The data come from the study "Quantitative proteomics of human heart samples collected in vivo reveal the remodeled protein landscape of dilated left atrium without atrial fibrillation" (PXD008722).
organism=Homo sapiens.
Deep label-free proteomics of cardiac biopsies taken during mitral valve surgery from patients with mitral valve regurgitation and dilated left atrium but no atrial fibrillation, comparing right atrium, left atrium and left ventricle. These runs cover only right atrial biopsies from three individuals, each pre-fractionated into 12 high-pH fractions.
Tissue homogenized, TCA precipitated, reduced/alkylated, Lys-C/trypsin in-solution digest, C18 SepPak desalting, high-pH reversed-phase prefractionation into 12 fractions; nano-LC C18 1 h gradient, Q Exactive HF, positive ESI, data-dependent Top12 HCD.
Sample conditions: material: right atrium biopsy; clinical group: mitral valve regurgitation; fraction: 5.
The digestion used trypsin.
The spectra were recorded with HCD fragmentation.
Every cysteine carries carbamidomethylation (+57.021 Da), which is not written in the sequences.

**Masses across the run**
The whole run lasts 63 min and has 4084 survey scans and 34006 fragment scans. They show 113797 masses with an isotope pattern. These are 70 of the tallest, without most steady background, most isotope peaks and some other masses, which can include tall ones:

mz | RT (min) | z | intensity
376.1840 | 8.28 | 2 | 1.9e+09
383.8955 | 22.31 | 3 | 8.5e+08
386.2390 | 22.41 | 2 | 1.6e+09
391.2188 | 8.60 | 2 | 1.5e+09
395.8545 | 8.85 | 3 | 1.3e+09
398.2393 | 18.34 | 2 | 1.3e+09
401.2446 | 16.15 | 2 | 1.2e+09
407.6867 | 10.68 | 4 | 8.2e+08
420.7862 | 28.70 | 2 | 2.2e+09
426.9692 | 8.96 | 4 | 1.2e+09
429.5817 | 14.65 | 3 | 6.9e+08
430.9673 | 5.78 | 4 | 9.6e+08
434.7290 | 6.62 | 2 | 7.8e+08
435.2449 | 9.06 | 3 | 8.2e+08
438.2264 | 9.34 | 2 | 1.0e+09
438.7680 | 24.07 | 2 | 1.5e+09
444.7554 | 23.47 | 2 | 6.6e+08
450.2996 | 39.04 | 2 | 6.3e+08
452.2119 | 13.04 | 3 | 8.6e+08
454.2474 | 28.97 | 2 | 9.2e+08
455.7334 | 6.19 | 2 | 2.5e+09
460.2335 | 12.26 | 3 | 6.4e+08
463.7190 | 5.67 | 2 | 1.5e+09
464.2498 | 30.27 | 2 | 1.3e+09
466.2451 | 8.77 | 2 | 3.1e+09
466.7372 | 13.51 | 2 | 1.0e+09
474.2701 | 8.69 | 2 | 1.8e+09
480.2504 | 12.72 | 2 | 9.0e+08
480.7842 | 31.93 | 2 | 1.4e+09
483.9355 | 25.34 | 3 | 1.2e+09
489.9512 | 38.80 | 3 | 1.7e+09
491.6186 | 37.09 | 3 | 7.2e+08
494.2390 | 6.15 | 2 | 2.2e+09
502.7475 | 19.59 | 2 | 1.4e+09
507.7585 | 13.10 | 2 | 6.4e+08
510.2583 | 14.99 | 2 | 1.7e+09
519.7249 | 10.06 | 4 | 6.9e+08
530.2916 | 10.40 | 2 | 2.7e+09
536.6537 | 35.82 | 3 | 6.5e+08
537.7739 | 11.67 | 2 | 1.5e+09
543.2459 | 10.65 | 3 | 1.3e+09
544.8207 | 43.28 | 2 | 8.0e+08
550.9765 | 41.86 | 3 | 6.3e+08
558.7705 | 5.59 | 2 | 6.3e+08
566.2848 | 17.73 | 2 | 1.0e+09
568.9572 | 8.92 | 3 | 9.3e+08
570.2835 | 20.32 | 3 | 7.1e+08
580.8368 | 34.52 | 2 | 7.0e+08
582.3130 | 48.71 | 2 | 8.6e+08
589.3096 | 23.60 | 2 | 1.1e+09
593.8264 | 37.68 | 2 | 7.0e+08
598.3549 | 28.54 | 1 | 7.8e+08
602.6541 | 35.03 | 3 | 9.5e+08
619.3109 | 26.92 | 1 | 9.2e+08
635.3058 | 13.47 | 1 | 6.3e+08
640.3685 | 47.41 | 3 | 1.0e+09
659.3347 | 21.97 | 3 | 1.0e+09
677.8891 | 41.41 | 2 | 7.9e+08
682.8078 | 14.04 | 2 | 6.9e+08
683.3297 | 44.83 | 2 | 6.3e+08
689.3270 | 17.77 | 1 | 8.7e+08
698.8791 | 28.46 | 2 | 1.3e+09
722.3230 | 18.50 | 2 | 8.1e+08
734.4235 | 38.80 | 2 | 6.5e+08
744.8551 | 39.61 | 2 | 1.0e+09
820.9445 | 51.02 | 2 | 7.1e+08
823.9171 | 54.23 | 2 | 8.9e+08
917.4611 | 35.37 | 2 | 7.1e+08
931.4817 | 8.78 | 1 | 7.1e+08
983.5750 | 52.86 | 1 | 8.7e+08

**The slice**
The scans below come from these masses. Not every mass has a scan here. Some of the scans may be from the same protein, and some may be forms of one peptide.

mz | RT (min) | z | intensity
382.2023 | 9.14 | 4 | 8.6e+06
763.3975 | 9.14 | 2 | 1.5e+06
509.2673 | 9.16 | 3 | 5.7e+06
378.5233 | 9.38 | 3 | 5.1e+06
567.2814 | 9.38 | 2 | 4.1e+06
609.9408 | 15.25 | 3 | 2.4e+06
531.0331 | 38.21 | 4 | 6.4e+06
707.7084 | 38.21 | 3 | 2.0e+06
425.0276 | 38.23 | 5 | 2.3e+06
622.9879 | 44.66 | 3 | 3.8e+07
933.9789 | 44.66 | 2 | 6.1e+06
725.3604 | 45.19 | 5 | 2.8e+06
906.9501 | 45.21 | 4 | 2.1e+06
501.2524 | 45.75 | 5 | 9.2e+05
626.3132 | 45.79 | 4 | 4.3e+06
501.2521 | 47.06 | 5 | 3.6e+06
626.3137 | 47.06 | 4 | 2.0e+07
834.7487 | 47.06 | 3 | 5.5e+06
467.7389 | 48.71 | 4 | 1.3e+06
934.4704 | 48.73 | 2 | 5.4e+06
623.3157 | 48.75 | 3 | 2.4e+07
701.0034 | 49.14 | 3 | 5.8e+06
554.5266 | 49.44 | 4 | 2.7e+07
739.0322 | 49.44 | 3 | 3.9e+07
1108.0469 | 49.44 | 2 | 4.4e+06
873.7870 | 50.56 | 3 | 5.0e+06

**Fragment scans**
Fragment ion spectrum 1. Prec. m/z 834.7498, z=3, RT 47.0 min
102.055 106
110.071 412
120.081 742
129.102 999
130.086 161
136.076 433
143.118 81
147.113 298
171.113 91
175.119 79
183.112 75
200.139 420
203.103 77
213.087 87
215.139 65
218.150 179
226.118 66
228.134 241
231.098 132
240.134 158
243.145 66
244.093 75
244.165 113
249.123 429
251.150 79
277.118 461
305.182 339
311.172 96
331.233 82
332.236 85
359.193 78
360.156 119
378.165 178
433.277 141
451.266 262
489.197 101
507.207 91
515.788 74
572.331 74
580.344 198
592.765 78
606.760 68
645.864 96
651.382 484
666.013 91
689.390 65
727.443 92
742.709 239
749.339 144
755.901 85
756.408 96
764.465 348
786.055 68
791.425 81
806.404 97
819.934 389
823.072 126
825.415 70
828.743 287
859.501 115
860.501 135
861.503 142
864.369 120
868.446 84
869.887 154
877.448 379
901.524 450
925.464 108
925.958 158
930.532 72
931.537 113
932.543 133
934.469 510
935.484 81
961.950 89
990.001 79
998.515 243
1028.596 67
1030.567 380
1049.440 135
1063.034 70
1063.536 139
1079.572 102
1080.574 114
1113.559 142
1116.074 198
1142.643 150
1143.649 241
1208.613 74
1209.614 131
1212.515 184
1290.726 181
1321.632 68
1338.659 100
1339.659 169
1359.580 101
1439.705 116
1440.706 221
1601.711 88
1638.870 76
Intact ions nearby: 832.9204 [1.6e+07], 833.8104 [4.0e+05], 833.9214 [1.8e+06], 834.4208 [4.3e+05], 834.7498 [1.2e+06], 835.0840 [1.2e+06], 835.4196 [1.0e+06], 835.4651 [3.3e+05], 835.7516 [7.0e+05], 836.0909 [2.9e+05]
Candidate peptides:
* FETEKNN[+0.9840]GAGYFLEHLAFKGTK [high]
Annotated peaks:
147.113	y1
305.182	y3
433.277	y4
580.344	y5
651.382	y6
764.465	y7
901.524	y8
451.266	y8^2
1030.567	y9
515.788	y9^2
1143.649	y10
572.331	y10^2
1290.726	y11
645.864	y11^2
755.901	y13^2
791.425	y14^2
1638.870	y15
819.934	y15^2
877.448	y16^2
934.469	y17^2
998.515	y18^2
1063.034	y19^2
1113.559	y20^2
742.709	y20^3
277.118	b2
378.165	b3
507.207	b4
749.339	b6
864.369	b7
1212.515	b11
606.760	b11^2
1359.580	b12
1601.711	b14
869.887	b15^2
961.950	b17^2
129.102	y1-H2O
130.086	y1-NH3
868.446	y16-H2O^2
925.464	y17-H2O^2
925.958	y17-NH3^2
990.001	y18-NH3^2
360.156	b3-H2O
489.197	b4-H2O
249.123	a2
828.743	prec-H2O^3
203.103	int. ET-CO
213.087	int. ET-H2O
231.098	int. ET
243.145	int. KN
244.093	int. N[+0.9840]GA
251.150	int. HL
359.193	int. TEK
102.055	immonium E
110.071	immonium H
120.081	immonium F
136.076	immonium Y
756.408	y13^2+i
1063.536	y19^2+i

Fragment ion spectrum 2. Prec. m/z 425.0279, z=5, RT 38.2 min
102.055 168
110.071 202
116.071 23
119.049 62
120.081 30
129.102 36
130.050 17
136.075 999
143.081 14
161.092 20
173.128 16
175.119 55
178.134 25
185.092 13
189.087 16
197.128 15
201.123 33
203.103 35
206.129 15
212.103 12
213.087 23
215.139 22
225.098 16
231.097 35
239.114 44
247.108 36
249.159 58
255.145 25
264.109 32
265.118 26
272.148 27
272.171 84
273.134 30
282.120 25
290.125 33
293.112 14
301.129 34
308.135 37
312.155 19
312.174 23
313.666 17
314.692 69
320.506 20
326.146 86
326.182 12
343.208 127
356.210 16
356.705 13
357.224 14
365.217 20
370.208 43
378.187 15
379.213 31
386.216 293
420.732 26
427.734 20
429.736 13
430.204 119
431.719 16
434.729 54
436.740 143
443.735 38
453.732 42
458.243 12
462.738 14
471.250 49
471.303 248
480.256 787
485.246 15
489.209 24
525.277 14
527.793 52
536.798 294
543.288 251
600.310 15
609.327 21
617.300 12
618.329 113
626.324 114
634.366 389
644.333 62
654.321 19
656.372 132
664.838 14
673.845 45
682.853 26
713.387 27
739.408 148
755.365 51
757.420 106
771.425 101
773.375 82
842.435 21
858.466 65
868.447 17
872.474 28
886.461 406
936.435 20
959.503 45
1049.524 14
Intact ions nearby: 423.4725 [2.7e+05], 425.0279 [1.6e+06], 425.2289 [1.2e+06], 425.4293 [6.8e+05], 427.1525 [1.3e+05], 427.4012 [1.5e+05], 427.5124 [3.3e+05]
Candidate peptides:
* LSRADLTEYLSTHYKAPR [high]
Annotated peaks:
175.119	y1
272.171	y2
343.208	y3
471.303	y4
634.366	y5
771.425	y6
386.216	y6^2
872.474	y7
436.740	y7^2
959.503	y8
480.256	y8^2
320.506	y8^3
536.798	y9^2
618.329	y10^2
682.853	y11^2
201.123	b2
357.224	b3
543.288	b5
272.148	b5^2
656.372	b6
757.420	b7
379.213	b7^2
886.461	b8
443.735	b8^2
1049.524	b9
255.145	y2-NH3
326.182	y3-NH3
427.734	y7-H2O^2
471.250	y8-H2O^2
527.793	y9-H2O^2
609.327	y10-H2O^2
673.845	y11-H2O^2
739.408	b7-H2O
370.208	b7-H2O^2
868.447	b8-H2O
434.729	b8-H2O^2
173.128	a2
858.466	a8
161.092	int. ST-CO
189.087	int. ST
197.128	int. LT-H2O
203.103	int. TE-CO
213.087	int. TE-H2O
215.139	int. LT
231.097	int. TE
239.114	int. TH
265.118	int. EY-CO
273.134	int. HY-CO
293.112	int. EY
301.129	int. HY
308.135	int. STH-H2O
326.146	int. STH
430.204	int. SRAD
489.209	int. STHY
102.055	immonium E
110.071	immonium H
136.075	immonium Y

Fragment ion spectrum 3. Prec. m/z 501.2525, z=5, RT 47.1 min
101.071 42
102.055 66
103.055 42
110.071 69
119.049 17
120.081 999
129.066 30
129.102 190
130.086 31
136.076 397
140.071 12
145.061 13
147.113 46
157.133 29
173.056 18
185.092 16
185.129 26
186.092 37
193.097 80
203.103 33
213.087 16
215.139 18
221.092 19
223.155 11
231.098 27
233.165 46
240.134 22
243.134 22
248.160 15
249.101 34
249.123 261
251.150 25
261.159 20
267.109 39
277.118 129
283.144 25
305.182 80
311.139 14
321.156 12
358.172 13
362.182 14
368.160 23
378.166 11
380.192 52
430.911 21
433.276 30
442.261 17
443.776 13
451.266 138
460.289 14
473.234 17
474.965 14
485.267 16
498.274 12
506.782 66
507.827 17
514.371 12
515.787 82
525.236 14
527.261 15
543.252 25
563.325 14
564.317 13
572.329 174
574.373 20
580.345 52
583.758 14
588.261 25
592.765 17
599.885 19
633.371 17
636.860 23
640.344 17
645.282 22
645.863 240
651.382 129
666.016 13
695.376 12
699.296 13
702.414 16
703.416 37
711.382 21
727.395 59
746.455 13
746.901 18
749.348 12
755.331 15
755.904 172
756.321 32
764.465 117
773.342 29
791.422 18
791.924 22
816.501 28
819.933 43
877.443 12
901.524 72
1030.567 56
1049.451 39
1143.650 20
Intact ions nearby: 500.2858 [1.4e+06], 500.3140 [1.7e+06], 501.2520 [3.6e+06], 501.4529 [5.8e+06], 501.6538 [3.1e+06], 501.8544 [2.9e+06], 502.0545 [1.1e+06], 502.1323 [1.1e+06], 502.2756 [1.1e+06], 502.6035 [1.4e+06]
The same neutral mass as scan 1, in a different charge state and at about the same time. The peaks in common include that scan's y9^2, y10, y10^2, y11^2, y13^2, y14^2, y15^2 and y16^2.
Candidate peptides:
* FETEKNN[+0.9840]GAGYFLEHLAFKGTK [high]
Annotated peaks:
147.113	y1
248.160	y2
305.182	y3
433.276	y4
580.345	y5
651.382	y6
764.465	y7
901.524	y8
451.266	y8^2
1030.567	y9
515.787	y9^2
1143.650	y10
572.329	y10^2
645.863	y11^2
430.911	y11^3
727.395	y12^2
485.267	y12^3
755.904	y13^2
791.422	y14^2
819.933	y15^2
877.443	y16^2
666.016	y18^3
277.118	b2
378.166	b3
749.348	b6
1049.451	b10
129.102	y1-H2O
130.086	y1-NH3
633.371	y6-H2O
746.455	y7-H2O
442.261	y8-H2O^2
506.782	y9-H2O^2
636.860	y11-H2O^2
746.901	y13-H2O^2
249.123	a2
101.071	int. GA-CO
129.066	int. GA
145.061	int. N[+0.9840]G-CO
157.133	int. LA-CO
173.056	int. N[+0.9840]G
185.129	int. LA
193.097	int. GY-CO
203.103	int. ET-CO
213.087	int. ET-H2O
215.139	int. LE-CO
221.092	int. GY
223.155	int. HL-CO
231.098	int. ET
233.165	int. FL-CO
243.134	int. LE
251.150	int. HL
261.159	int. FL
267.109	int. EH
283.144	int. YF-CO
311.139	int. YF
358.172	int. KNN[+0.9840]
362.182	int. LEH-H2O
368.160	int. GYF
380.192	int. LEH
460.289	int. LAFK
473.234	int. TEKN
527.261	int. FLEH
102.055	immonium E
110.071	immonium H
120.081	immonium F
136.076	immonium Y
791.924	y14^2+i

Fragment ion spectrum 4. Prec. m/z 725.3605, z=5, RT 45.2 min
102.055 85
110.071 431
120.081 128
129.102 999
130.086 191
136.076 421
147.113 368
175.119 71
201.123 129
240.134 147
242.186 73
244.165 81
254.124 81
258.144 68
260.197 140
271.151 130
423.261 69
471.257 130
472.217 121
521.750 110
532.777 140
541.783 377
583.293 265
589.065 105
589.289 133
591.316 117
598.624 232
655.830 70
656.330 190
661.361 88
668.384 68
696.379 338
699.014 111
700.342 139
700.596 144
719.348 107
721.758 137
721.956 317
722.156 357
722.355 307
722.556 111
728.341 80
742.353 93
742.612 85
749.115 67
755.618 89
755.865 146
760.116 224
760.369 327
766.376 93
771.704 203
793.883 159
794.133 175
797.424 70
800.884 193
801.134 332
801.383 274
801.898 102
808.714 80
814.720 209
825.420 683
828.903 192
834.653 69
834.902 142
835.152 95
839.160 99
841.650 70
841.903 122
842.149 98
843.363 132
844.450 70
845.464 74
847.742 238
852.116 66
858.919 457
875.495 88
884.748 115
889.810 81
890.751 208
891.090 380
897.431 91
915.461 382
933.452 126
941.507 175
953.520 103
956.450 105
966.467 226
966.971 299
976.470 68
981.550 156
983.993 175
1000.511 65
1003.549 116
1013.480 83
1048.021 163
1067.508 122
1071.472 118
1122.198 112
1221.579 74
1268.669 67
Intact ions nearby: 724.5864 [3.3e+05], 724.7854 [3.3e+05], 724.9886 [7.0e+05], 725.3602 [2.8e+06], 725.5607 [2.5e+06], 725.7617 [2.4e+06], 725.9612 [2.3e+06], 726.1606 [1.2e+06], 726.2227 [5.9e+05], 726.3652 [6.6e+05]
Candidate peptides:
* NRPGSALEKEVESMGAHLNAYSTREHTAYYIK [high]
Annotated peaks:
147.113	y1
260.197	y2
423.261	y3
766.376	y12^2
801.898	y13^2
858.919	y14^2
915.461	y15^2
983.993	y16^2
656.330	y16^3
1048.021	y18^2
699.014	y18^3
771.704	y20^3
1221.579	y21^2
814.720	y21^3
847.742	y22^3
890.751	y23^3
933.452	y24^3
976.470	y25^3
271.151	b2
583.293	b6
696.379	b7
825.420	b8
953.520	b9
541.783	b10^2
591.316	b11^2
828.903	b16^2
897.431	b17^2
598.624	b17^3
1067.508	b29^3
129.102	y1-H2O
130.086	y1-NH3
242.186	y2-H2O
254.124	b2-NH3
532.777	b10-H2O^2
755.865	b14-H2O^2
668.384	a7
797.424	a8
721.758	prec-H2O^5
721.956	prec-NH3^5
240.134	int. EK-H2O
258.144	int. EK
102.055	immonium E
110.071	immonium H
136.076	immonium Y
722.156	prec-NH3^5+i
722.355	prec-NH3^5+2i
722.556	prec-NH3^5+3i
891.090	y23^3+i

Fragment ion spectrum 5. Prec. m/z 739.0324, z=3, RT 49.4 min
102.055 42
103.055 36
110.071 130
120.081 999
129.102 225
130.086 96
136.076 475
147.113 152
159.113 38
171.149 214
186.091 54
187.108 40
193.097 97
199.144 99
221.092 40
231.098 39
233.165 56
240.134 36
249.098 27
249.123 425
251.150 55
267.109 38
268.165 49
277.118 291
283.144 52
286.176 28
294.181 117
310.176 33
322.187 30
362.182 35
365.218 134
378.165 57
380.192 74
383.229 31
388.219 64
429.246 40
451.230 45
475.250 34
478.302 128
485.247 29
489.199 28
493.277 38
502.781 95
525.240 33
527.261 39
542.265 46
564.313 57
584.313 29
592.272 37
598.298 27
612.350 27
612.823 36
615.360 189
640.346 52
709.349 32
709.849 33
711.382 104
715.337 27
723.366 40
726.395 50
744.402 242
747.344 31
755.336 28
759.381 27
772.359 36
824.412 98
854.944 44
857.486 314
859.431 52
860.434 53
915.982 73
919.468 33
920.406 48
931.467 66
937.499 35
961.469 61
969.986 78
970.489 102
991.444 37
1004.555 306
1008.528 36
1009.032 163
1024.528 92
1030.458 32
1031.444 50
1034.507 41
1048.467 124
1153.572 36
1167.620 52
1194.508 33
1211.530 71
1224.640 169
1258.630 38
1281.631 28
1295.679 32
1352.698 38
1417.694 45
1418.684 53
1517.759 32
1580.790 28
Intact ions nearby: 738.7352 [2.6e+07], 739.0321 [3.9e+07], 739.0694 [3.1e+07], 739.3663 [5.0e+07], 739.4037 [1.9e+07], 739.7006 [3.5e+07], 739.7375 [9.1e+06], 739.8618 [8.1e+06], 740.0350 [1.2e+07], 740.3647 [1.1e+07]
Relative to scan 3, the neutral mass is about 287.15 Da lighter. The peaks in common include that scan's b2, b3 and y1.
Candidate peptides:
* FETEKNNGAGYFLEHLAFK [high]
Annotated peaks:
147.113	y1
294.181	y2
365.218	y3
478.302	y4
615.360	y5
744.402	y6
857.486	y7
429.246	y7^2
1004.555	y8
502.781	y8^2
1167.620	y9
584.313	y9^2
1224.640	y10
612.823	y10^2
1295.679	y11
1352.698	y12
1580.790	y14
854.944	y15^2
919.468	y16^2
969.986	y17^2
1034.507	y18^2
277.118	b2
378.165	b3
920.406	b8
991.444	b9
1048.467	b10
1211.530	b11
129.102	y1-H2O
130.086	y1-NH3
726.395	y6-H2O
489.199	b4-H2O
1030.458	b10-H2O
1031.444	b10-NH3
1194.508	b11-NH3
249.123	a2
231.098	int. ET
249.098	int. EH-H2O
251.150	int. HL
267.109	int. EH
322.187	int. HLA
362.182	int. LEH-H2O
380.192	int. LEH
451.230	int. EHLA
493.277	int. LEHL
527.261	int. FLEH
102.055	immonium E
110.071	immonium H
120.081	immonium F
136.076	immonium Y
970.489	y17^2+i
Apparently also in the isolation window: GYSFSLTTFSPSGK (2+, m/z 739.86): b2 221.092, y4 388.219, y5 475.250, y7 723.366, y8 824.412, y9 937.499, y10 1024.528, y12 1258.630

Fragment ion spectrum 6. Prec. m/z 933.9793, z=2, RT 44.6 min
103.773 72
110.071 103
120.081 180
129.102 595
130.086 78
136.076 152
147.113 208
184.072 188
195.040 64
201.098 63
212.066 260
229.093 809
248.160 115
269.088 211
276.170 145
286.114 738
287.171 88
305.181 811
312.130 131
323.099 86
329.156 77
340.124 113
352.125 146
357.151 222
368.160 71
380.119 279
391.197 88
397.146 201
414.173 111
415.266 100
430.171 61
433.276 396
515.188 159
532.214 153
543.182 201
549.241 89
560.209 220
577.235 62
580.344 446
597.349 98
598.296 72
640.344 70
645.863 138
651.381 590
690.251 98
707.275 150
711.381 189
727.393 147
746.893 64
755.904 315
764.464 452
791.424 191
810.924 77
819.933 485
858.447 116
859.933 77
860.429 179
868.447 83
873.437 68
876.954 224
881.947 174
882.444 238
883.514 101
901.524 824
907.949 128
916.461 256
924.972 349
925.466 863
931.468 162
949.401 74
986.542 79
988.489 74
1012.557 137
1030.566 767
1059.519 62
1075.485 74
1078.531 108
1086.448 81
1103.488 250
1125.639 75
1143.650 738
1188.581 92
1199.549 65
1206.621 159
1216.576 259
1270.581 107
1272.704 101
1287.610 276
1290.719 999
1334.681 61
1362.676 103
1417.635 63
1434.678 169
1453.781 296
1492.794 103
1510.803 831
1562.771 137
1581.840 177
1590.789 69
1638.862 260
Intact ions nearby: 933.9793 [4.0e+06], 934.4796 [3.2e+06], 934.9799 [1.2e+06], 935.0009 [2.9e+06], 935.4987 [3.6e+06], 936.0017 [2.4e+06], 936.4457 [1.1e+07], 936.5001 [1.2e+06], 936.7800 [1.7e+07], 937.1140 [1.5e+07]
Relative to scan 3, the neutral mass is about 635.28 Da lighter. The peaks in common include scan 3's y8, y9, y10, y11^2, y12^2, y13^2, y14^2 and y15^2. Moved by the same mass: that scan's b10 to 414.173 (b5 here).
Candidate peptides:
* NNGAGYFLEHLAFKGTK [high]
Annotated peaks:
147.113	y1
248.160	y2
305.181	y3
433.276	y4
580.344	y5
651.381	y6
764.464	y7
901.524	y8
1030.566	y9
1143.650	y10
1290.719	y11
645.863	y11^2
1453.781	y12
727.393	y12^2
1510.803	y13
755.904	y13^2
1581.840	y14
791.424	y14^2
1638.862	y15
819.933	y15^2
876.954	y16^2
229.093	b2
286.114	b3
357.151	b4
414.173	b5
577.235	b6
1103.488	b10
1216.576	b11
1287.610	b12
1434.678	b13
1562.771	b14
129.102	y1-H2O
130.086	y1-NH3
287.171	y3-H2O
415.266	y4-H2O
883.514	y8-H2O
1012.557	y9-H2O
1125.639	y10-H2O
1272.704	y11-H2O
1492.794	y13-H2O
746.893	y13-H2O^2
810.924	y15-H2O^2
868.447	y16-NH3^2
212.066	b2-NH3
269.088	b3-NH3
340.124	b4-NH3
397.146	b5-NH3
560.209	b6-NH3
707.275	b7-NH3
949.401	b9-NH3
1199.549	b11-NH3
1270.581	b12-NH3
201.098	a2
329.156	a4
549.241	a6
1188.581	a11
924.972	prec-H2O^2
925.466	prec-NH3^2
276.170	int. FK
368.160	int. GYF
110.071	immonium H
120.081	immonium F
136.076	immonium Y

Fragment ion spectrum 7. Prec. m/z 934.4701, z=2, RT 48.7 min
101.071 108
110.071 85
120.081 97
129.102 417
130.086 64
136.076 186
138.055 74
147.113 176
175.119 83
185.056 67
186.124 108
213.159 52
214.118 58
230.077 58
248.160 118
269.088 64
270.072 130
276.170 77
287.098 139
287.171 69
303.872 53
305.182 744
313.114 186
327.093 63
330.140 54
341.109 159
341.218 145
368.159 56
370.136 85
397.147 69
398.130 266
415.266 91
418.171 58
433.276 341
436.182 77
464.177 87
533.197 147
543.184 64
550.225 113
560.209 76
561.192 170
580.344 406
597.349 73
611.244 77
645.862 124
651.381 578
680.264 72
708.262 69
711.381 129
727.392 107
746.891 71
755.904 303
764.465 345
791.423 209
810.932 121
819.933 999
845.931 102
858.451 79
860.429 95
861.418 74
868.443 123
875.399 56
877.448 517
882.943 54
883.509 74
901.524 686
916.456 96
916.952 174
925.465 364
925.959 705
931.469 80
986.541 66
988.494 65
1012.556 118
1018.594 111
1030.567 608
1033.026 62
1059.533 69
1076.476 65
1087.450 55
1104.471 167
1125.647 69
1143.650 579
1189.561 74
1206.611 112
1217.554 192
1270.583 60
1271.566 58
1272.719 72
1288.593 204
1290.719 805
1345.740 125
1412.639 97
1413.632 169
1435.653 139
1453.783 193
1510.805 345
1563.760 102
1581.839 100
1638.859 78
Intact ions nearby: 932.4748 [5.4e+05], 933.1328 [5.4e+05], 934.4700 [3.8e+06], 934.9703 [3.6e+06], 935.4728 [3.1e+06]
Compared with scan 6, the neutral mass is about 0.98 Da heavier. The peaks in common include that scan's y12, y12^2, y13, y13^2, y14, y14^2, y15 and y15^2. Shifted by that mass: that scan's b2 to 230.077, b3 to 287.098, b10 to 1104.471, b11 to 1217.554, b12 to 1288.593.
Candidate peptides:
* NN[+0.9840]GAGYFLEHLAFKGTK [high]
Annotated peaks:
147.113	y1
248.160	y2
305.182	y3
433.276	y4
580.344	y5
651.381	y6
764.465	y7
901.524	y8
1030.567	y9
1143.650	y10
1290.719	y11
645.862	y11^2
1453.783	y12
727.392	y12^2
1510.805	y13
755.904	y13^2
1581.839	y14
791.423	y14^2
1638.859	y15
819.933	y15^2
877.448	y16^2
230.077	b2
287.098	b3
1104.471	b10
1217.554	b11
1288.593	b12
1435.653	b13
1563.760	b14
861.418	b16^2
129.102	y1-H2O
130.086	y1-NH3
287.171	y3-H2O
415.266	y4-H2O
883.509	y8-H2O
1012.556	y9-H2O
1125.647	y10-H2O
810.932	y15-H2O^2
868.443	y16-H2O^2
269.088	b3-H2O
270.072	b3-NH3
341.109	b4-NH3
397.147	b5-H2O
398.130	b5-NH3
560.209	b6-H2O
561.192	b6-NH3
708.262	b7-NH3
1087.450	b10-NH3
1270.583	b12-H2O
1271.566	b12-NH3
1076.476	a10
1189.561	a11
925.465	prec-H2O^2
925.959	prec-NH3^2
186.124	int. KG
276.170	int. FK
368.159	int. GYF
110.071	immonium H
120.081	immonium F
136.076	immonium Y

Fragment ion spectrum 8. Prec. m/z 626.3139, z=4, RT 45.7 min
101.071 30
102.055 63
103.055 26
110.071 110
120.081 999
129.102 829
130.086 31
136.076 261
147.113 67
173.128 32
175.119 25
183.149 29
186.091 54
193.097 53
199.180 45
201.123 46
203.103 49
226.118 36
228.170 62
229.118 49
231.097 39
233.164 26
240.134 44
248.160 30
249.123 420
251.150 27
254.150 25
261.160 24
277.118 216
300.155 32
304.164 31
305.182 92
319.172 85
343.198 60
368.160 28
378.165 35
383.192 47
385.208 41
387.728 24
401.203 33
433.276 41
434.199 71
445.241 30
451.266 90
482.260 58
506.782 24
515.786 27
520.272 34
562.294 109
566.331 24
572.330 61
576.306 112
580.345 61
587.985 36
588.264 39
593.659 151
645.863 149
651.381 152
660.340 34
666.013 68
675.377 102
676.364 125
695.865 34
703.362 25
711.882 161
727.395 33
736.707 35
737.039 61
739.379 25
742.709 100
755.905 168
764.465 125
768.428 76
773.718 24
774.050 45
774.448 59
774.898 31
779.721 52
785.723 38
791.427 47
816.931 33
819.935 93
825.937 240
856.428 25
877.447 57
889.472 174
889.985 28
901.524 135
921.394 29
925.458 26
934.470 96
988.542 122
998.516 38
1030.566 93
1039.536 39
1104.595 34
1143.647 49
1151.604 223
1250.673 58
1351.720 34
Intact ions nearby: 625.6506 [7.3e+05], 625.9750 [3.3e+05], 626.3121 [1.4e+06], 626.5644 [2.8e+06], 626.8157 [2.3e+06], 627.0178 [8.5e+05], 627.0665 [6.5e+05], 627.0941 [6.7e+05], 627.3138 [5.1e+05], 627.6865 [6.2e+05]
The same neutral mass as scan 3, at another charge. The peaks in common include that scan's y10^2, y11^2, y12^2, y13^2, y14^2, y15^2, y16^2 and y18^3.
Candidate peptides:
* FETEKNN[+0.9840]GAGYFLEHLAFKGTK [fairly high]
Annotated peaks:
147.113	y1
248.160	y2
305.182	y3
433.276	y4
580.345	y5
651.381	y6
764.465	y7
901.524	y8
451.266	y8^2
1030.566	y9
515.786	y9^2
1143.647	y10
572.330	y10^2
645.863	y11^2
727.395	y12^2
755.905	y13^2
791.427	y14^2
819.935	y15^2
877.447	y16^2
934.470	y17^2
998.516	y18^2
666.013	y18^3
742.709	y20^3
785.723	y21^3
277.118	b2
378.165	b3
921.394	b8
129.102	y1-H2O
130.086	y1-NH3
506.782	y9-H2O^2
925.458	y17-H2O^2
249.123	a2
203.103	int. ET-CO
231.097	int. ET
233.164	int. FL-CO
251.150	int. HL
261.160	int. FL
368.160	int. GYF
102.055	immonium E
110.071	immonium H
120.081	immonium F
136.076	immonium Y

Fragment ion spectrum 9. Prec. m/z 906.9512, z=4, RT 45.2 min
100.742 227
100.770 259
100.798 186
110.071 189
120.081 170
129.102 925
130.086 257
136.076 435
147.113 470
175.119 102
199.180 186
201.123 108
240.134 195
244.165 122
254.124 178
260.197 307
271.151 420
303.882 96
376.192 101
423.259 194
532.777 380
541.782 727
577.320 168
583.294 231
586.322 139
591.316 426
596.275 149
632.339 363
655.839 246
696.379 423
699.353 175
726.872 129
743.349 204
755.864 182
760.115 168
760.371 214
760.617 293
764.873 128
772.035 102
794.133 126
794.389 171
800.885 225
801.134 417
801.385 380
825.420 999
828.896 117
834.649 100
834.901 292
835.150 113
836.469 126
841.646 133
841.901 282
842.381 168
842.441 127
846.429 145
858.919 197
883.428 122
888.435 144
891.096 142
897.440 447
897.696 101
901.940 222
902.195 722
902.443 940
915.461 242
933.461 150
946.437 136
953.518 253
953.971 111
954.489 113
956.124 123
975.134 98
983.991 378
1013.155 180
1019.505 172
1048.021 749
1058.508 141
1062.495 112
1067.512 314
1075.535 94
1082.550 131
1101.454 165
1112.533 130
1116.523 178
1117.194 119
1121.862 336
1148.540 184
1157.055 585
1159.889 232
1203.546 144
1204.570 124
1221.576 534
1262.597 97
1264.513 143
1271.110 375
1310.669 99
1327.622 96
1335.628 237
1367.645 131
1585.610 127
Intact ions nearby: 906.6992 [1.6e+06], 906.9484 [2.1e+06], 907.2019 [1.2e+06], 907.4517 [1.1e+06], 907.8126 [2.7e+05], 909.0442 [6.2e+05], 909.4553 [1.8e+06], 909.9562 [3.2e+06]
Candidate peptides:
* NRPGSALEKEVESMGAHLNAYSTREHTAYYIK picked at isotope +2 [high]
Annotated peaks:
147.113	y1
260.197	y2
423.259	y3
586.322	y4
858.919	y14^2
915.461	y15^2
983.991	y16^2
1019.505	y17^2
1048.021	y18^2
1157.055	y20^2
1221.576	y21^2
1271.110	y22^2
1335.628	y23^2
933.461	y24^3
271.151	b2
583.294	b6
696.379	b7
825.420	b8
953.518	b9
1082.550	b10
541.782	b10^2
591.316	b11^2
1310.669	b12
655.839	b12^2
699.353	b13^2
764.873	b14^2
828.896	b16^2
897.440	b17^2
953.971	b18^2
1013.155	b28^3
1067.512	b29^3
1121.862	b30^3
129.102	y1-H2O
130.086	y1-NH3
1148.540	y20-NH3^2
1262.597	y22-NH3^2
254.124	b2-NH3
532.777	b10-H2O^2
755.864	b14-H2O^2
901.940	prec-H2O^4
902.195	prec-NH3^4
110.071	immonium H
136.076	immonium Y
902.443	prec-NH3^4+i

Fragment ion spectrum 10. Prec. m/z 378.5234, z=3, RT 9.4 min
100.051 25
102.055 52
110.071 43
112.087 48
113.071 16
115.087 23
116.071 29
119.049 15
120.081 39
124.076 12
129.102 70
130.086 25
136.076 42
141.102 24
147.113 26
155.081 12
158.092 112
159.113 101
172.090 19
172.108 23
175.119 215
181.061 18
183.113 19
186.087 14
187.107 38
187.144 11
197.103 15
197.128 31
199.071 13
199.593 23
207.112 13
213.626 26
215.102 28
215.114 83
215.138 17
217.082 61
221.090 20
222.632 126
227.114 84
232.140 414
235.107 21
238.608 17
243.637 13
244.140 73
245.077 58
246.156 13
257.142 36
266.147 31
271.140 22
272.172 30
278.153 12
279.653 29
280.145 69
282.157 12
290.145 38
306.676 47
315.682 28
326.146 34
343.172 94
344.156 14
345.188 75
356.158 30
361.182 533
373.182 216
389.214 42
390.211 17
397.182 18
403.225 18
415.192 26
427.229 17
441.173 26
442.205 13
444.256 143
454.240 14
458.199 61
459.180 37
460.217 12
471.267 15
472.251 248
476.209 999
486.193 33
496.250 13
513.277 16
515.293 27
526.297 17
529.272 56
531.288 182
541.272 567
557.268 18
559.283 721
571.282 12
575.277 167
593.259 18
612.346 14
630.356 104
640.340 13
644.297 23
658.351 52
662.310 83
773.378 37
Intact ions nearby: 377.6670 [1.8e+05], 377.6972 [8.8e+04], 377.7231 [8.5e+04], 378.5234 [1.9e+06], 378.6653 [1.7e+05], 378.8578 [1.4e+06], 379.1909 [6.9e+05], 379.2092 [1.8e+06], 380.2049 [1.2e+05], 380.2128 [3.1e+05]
Candidate peptides:
* SREVSVDEGR [high]
Annotated peaks:
175.119	y1
232.140	y2
361.182	y3
476.209	y4
238.608	y4^2
575.277	y5
662.310	y6
244.140	b2
373.182	b3
472.251	b4
559.283	b5
280.145	b5^2
658.351	b6
773.378	b7
158.092	y1-NH3
215.114	y2-NH3
343.172	y3-H2O
344.156	y3-NH3
172.090	y3-H2O^2
458.199	y4-H2O
459.180	y4-NH3
557.268	y5-H2O
644.297	y6-H2O
227.114	b2-NH3
356.158	b3-NH3
454.240	b4-H2O
541.272	b5-H2O
271.140	b5-H2O^2
640.340	b6-H2O
345.188	a3
444.256	a4
531.288	a5
630.356	a6
159.113	int. VS-CO
187.107	int. VS
215.102	int. VD
217.082	int. DE-CO
245.077	int. DE
102.055	immonium E
112.087	immonium R-NH3

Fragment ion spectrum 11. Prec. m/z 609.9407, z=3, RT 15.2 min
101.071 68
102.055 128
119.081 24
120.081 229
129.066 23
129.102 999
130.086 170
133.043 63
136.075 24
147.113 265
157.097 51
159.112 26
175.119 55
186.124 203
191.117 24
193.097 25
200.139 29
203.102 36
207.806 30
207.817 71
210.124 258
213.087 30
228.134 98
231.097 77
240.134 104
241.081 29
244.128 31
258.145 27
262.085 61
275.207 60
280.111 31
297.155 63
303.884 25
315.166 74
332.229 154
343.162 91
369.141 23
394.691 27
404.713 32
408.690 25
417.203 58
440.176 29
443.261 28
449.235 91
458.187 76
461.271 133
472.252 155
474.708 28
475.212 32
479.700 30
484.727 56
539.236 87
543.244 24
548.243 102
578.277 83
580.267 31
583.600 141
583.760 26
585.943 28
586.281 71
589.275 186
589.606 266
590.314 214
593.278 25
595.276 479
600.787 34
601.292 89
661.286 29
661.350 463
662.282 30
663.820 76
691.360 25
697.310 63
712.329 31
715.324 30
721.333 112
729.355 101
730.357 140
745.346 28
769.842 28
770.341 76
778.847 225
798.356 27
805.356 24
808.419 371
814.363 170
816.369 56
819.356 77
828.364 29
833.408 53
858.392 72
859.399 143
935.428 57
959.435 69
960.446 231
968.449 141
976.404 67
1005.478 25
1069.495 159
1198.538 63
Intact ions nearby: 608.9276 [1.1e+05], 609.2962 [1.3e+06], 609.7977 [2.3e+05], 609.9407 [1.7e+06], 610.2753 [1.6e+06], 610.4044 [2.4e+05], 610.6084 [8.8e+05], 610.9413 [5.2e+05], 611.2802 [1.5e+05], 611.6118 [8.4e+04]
Candidate peptides: unidentified
Several fragments fit a peptide of similar m/z: GSLTEQEPAER (2+, m/z 608.79): y1 175.119, b3 258.145, y4 472.252, y5 601.292, y6 729.355, y7 858.392

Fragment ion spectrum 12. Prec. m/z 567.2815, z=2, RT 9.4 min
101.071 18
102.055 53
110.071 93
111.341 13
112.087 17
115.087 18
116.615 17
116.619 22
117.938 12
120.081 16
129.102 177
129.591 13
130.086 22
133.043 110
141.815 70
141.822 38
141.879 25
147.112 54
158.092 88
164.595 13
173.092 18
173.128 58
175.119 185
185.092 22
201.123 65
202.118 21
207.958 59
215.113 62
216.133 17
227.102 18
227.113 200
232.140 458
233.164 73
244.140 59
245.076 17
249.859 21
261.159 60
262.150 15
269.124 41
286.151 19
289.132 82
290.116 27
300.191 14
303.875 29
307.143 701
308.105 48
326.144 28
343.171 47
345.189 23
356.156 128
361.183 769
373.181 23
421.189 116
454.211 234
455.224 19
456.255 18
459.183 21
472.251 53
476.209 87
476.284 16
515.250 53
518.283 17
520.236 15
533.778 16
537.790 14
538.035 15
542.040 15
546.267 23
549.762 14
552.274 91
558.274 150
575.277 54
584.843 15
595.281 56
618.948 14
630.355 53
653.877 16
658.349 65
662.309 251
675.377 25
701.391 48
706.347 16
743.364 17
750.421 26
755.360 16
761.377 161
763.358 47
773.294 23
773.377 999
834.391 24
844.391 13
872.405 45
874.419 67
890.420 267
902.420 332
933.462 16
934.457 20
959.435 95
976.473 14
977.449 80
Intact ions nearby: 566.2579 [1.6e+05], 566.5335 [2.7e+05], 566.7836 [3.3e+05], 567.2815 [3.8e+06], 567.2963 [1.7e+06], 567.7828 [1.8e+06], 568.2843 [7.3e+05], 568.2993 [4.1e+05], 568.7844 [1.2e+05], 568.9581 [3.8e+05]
The same neutral mass as scan 10, in a different charge state and at about the same time. Shared peaks include scan 10's b6, b7, y1, y2, y3, y4, y5 and y6.
Candidate peptides:
* SREVSVDEGR [high]
Annotated peaks:
175.119	y1
232.140	y2
361.183	y3
476.209	y4
575.277	y5
662.309	y6
761.377	y7
890.420	y8
244.140	b2
373.181	b3
472.251	b4
658.349	b6
773.377	b7
902.420	b8
959.435	b9
158.092	y1-NH3
215.113	y2-NH3
343.171	y3-H2O
459.183	y4-NH3
743.364	y7-H2O
872.405	y8-H2O
515.250	y9-NH3^2
227.113	b2-NH3
356.156	b3-NH3
455.224	b4-NH3
755.360	b7-H2O
345.189	a3
630.355	a6
874.419	a8
558.274	prec-H2O^2
245.076	int. DE
286.151	int. RE
102.055	immonium E
112.087	immonium R-NH3

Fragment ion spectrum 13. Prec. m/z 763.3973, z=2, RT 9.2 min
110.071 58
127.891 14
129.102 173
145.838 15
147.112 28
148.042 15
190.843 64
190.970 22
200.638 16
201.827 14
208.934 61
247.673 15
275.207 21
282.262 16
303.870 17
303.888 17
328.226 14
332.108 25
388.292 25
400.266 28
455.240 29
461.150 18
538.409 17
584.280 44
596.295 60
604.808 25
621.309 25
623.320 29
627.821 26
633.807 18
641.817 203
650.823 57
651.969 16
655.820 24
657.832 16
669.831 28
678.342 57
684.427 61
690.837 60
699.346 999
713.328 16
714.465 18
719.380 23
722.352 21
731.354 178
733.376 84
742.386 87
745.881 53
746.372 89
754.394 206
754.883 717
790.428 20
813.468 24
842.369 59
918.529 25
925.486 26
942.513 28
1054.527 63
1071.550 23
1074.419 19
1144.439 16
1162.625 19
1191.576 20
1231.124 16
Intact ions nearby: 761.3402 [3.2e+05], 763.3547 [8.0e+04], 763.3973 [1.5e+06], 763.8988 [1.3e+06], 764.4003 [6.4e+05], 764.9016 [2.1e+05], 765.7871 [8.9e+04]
Candidate peptides:
* AVFHEEEQRRPK [high]
Annotated peaks:
147.112	y1
400.266	y3
684.427	y5
813.468	y6
942.513	y7
1071.550	y8
604.808	y9^2
678.342	y10^2
455.240	b4
584.280	b5
713.328	b6
842.369	b7
641.817	b10^2
129.102	y1-H2O
925.486	y7-NH3
1054.527	y8-NH3
1191.576	y9-NH3
596.295	y9-NH3^2
669.831	y10-NH3^2
754.394	prec-H2O^2
754.883	prec-NH3^2
110.071	immonium H
Apparently also in the isolation window: SEDEM[+15.9949]KASEDLKK (2+, m/z 763.36): y2 275.207, b3 332.108, y3 388.292, b4 461.150, y7 790.428, y8 918.529

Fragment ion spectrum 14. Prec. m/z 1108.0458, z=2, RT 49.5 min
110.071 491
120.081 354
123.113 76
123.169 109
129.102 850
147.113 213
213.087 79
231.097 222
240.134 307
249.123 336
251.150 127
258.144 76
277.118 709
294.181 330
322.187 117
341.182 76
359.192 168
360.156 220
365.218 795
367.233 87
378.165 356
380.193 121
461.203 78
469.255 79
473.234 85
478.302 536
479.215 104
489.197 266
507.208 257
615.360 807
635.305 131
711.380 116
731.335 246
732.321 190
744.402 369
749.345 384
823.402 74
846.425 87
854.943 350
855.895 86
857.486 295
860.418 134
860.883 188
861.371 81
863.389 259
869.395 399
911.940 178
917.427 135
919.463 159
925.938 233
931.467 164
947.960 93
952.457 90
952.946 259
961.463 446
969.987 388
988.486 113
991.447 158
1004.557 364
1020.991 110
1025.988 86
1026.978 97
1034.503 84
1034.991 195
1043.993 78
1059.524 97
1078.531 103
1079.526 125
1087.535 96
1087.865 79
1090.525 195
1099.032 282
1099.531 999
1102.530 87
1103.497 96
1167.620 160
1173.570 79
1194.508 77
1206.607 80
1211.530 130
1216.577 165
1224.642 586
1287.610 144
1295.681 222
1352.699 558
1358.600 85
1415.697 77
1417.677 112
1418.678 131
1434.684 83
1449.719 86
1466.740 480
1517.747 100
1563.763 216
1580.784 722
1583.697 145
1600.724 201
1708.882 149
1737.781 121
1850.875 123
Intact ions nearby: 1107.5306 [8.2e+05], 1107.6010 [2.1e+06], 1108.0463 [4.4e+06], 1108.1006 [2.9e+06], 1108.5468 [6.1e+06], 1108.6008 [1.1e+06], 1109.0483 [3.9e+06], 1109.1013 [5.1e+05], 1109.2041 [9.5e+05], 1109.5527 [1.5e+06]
The same neutral mass as scan 5, at another charge and at about the same time. Recurring here: scan 5's y10, y11, y12, y14, y15^2, y16^2, y17^2 and y18^2.
Candidate peptides:
* FETEKNNGAGYFLEHLAFK [high]
Annotated peaks:
147.113	y1
294.181	y2
365.218	y3
478.302	y4
615.360	y5
744.402	y6
857.486	y7
1004.557	y8
1167.620	y9
1224.642	y10
1295.681	y11
1352.699	y12
1466.740	y13
1580.784	y14
1708.882	y15
854.943	y15^2
919.463	y16^2
969.987	y17^2
1034.503	y18^2
277.118	b2
378.165	b3
507.208	b4
635.305	b5
749.345	b6
863.389	b7
991.447	b9
1211.530	b11
1358.600	b12
1600.724	b14
1737.781	b15
869.395	b15^2
1850.875	b16
925.938	b16^2
961.463	b17^2
1034.991	b18^2
129.102	y1-H2O
1449.719	y13-NH3
1563.763	y14-NH3
846.425	y15-NH3^2
360.156	b3-H2O
489.197	b4-H2O
731.335	b6-H2O
732.321	b6-NH3
1194.508	b11-NH3
1583.697	b14-NH3
860.883	b15-NH3^2
917.427	b16-NH3^2
952.457	b17-H2O^2
952.946	b17-NH3^2
1025.988	b18-H2O^2
249.123	a2
479.215	a4
1099.032	prec-H2O^2
1099.531	prec-NH3^2
213.087	int. ET-H2O
231.097	int. ET
240.134	int. EK-H2O
251.150	int. HL
258.144	int. EK
322.187	int. HLA
341.182	int. TEK-H2O
359.192	int. TEK
380.193	int. LEH
469.255	int. HLAF
473.234	int. TEKN
110.071	immonium H
120.081	immonium F

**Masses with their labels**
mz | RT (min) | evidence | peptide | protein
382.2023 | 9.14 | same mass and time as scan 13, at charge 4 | AVFHEEEQRRPK | AP3D1
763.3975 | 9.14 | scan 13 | AVFHEEEQRRPK | AP3D1
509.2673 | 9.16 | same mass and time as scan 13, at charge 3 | AVFHEEEQRRPK | AP3D1
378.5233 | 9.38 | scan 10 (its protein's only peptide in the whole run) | SREVSVDEGR | RRAD (rests on one peptide)
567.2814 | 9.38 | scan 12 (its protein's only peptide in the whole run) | SREVSVDEGR | RRAD (rests on one peptide)
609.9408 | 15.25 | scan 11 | not assigned | -
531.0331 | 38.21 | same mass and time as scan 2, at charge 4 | LSRADLTEYLSTHYKAPR | UQCRC1
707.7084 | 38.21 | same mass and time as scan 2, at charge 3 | LSRADLTEYLSTHYKAPR | UQCRC1
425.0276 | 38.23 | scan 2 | LSRADLTEYLSTHYKAPR | UQCRC1
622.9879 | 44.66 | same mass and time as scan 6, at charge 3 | NNGAGYFLEHLAFKGTK | UQCRC1
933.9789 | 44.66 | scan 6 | NNGAGYFLEHLAFKGTK | UQCRC1
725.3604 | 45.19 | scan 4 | NRPGSALEKEVESMGAHLNAYSTREHTAYYIK | UQCRC1
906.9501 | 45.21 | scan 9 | NRPGSALEKEVESMGAHLNAYSTREHTAYYIK picked at isotope +2 | UQCRC1
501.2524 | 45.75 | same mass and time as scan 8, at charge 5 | FETEKNN[+0.9840]GAGYFLEHLAFKGTK | UQCRC1
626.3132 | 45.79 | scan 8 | FETEKNN[+0.9840]GAGYFLEHLAFKGTK | UQCRC1
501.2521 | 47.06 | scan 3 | FETEKNN[+0.9840]GAGYFLEHLAFKGTK | UQCRC1
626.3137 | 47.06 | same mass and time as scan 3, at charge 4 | FETEKNN[+0.9840]GAGYFLEHLAFKGTK | UQCRC1
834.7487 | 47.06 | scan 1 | FETEKNN[+0.9840]GAGYFLEHLAFKGTK | UQCRC1
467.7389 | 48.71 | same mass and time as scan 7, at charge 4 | NN[+0.9840]GAGYFLEHLAFKGTK | UQCRC1
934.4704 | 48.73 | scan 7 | NN[+0.9840]GAGYFLEHLAFKGTK | UQCRC1
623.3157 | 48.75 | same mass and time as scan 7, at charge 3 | NN[+0.9840]GAGYFLEHLAFKGTK | UQCRC1
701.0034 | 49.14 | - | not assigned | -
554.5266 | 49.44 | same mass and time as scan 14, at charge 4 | FETEKNNGAGYFLEHLAFK | UQCRC1
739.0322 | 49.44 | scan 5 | FETEKNNGAGYFLEHLAFK | UQCRC1
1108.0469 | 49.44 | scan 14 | FETEKNNGAGYFLEHLAFK | UQCRC1
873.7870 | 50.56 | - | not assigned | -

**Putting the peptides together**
- Scans 1, 2, 3, 4, 5, 6, 7, 8, 9 and 14: 5 peptides of Cytochrome b-c1 complex subunit 1, mitochondrial (UQCRC1, P31930). These scans cover residues 81-134 and 211-228 of its 480 residues.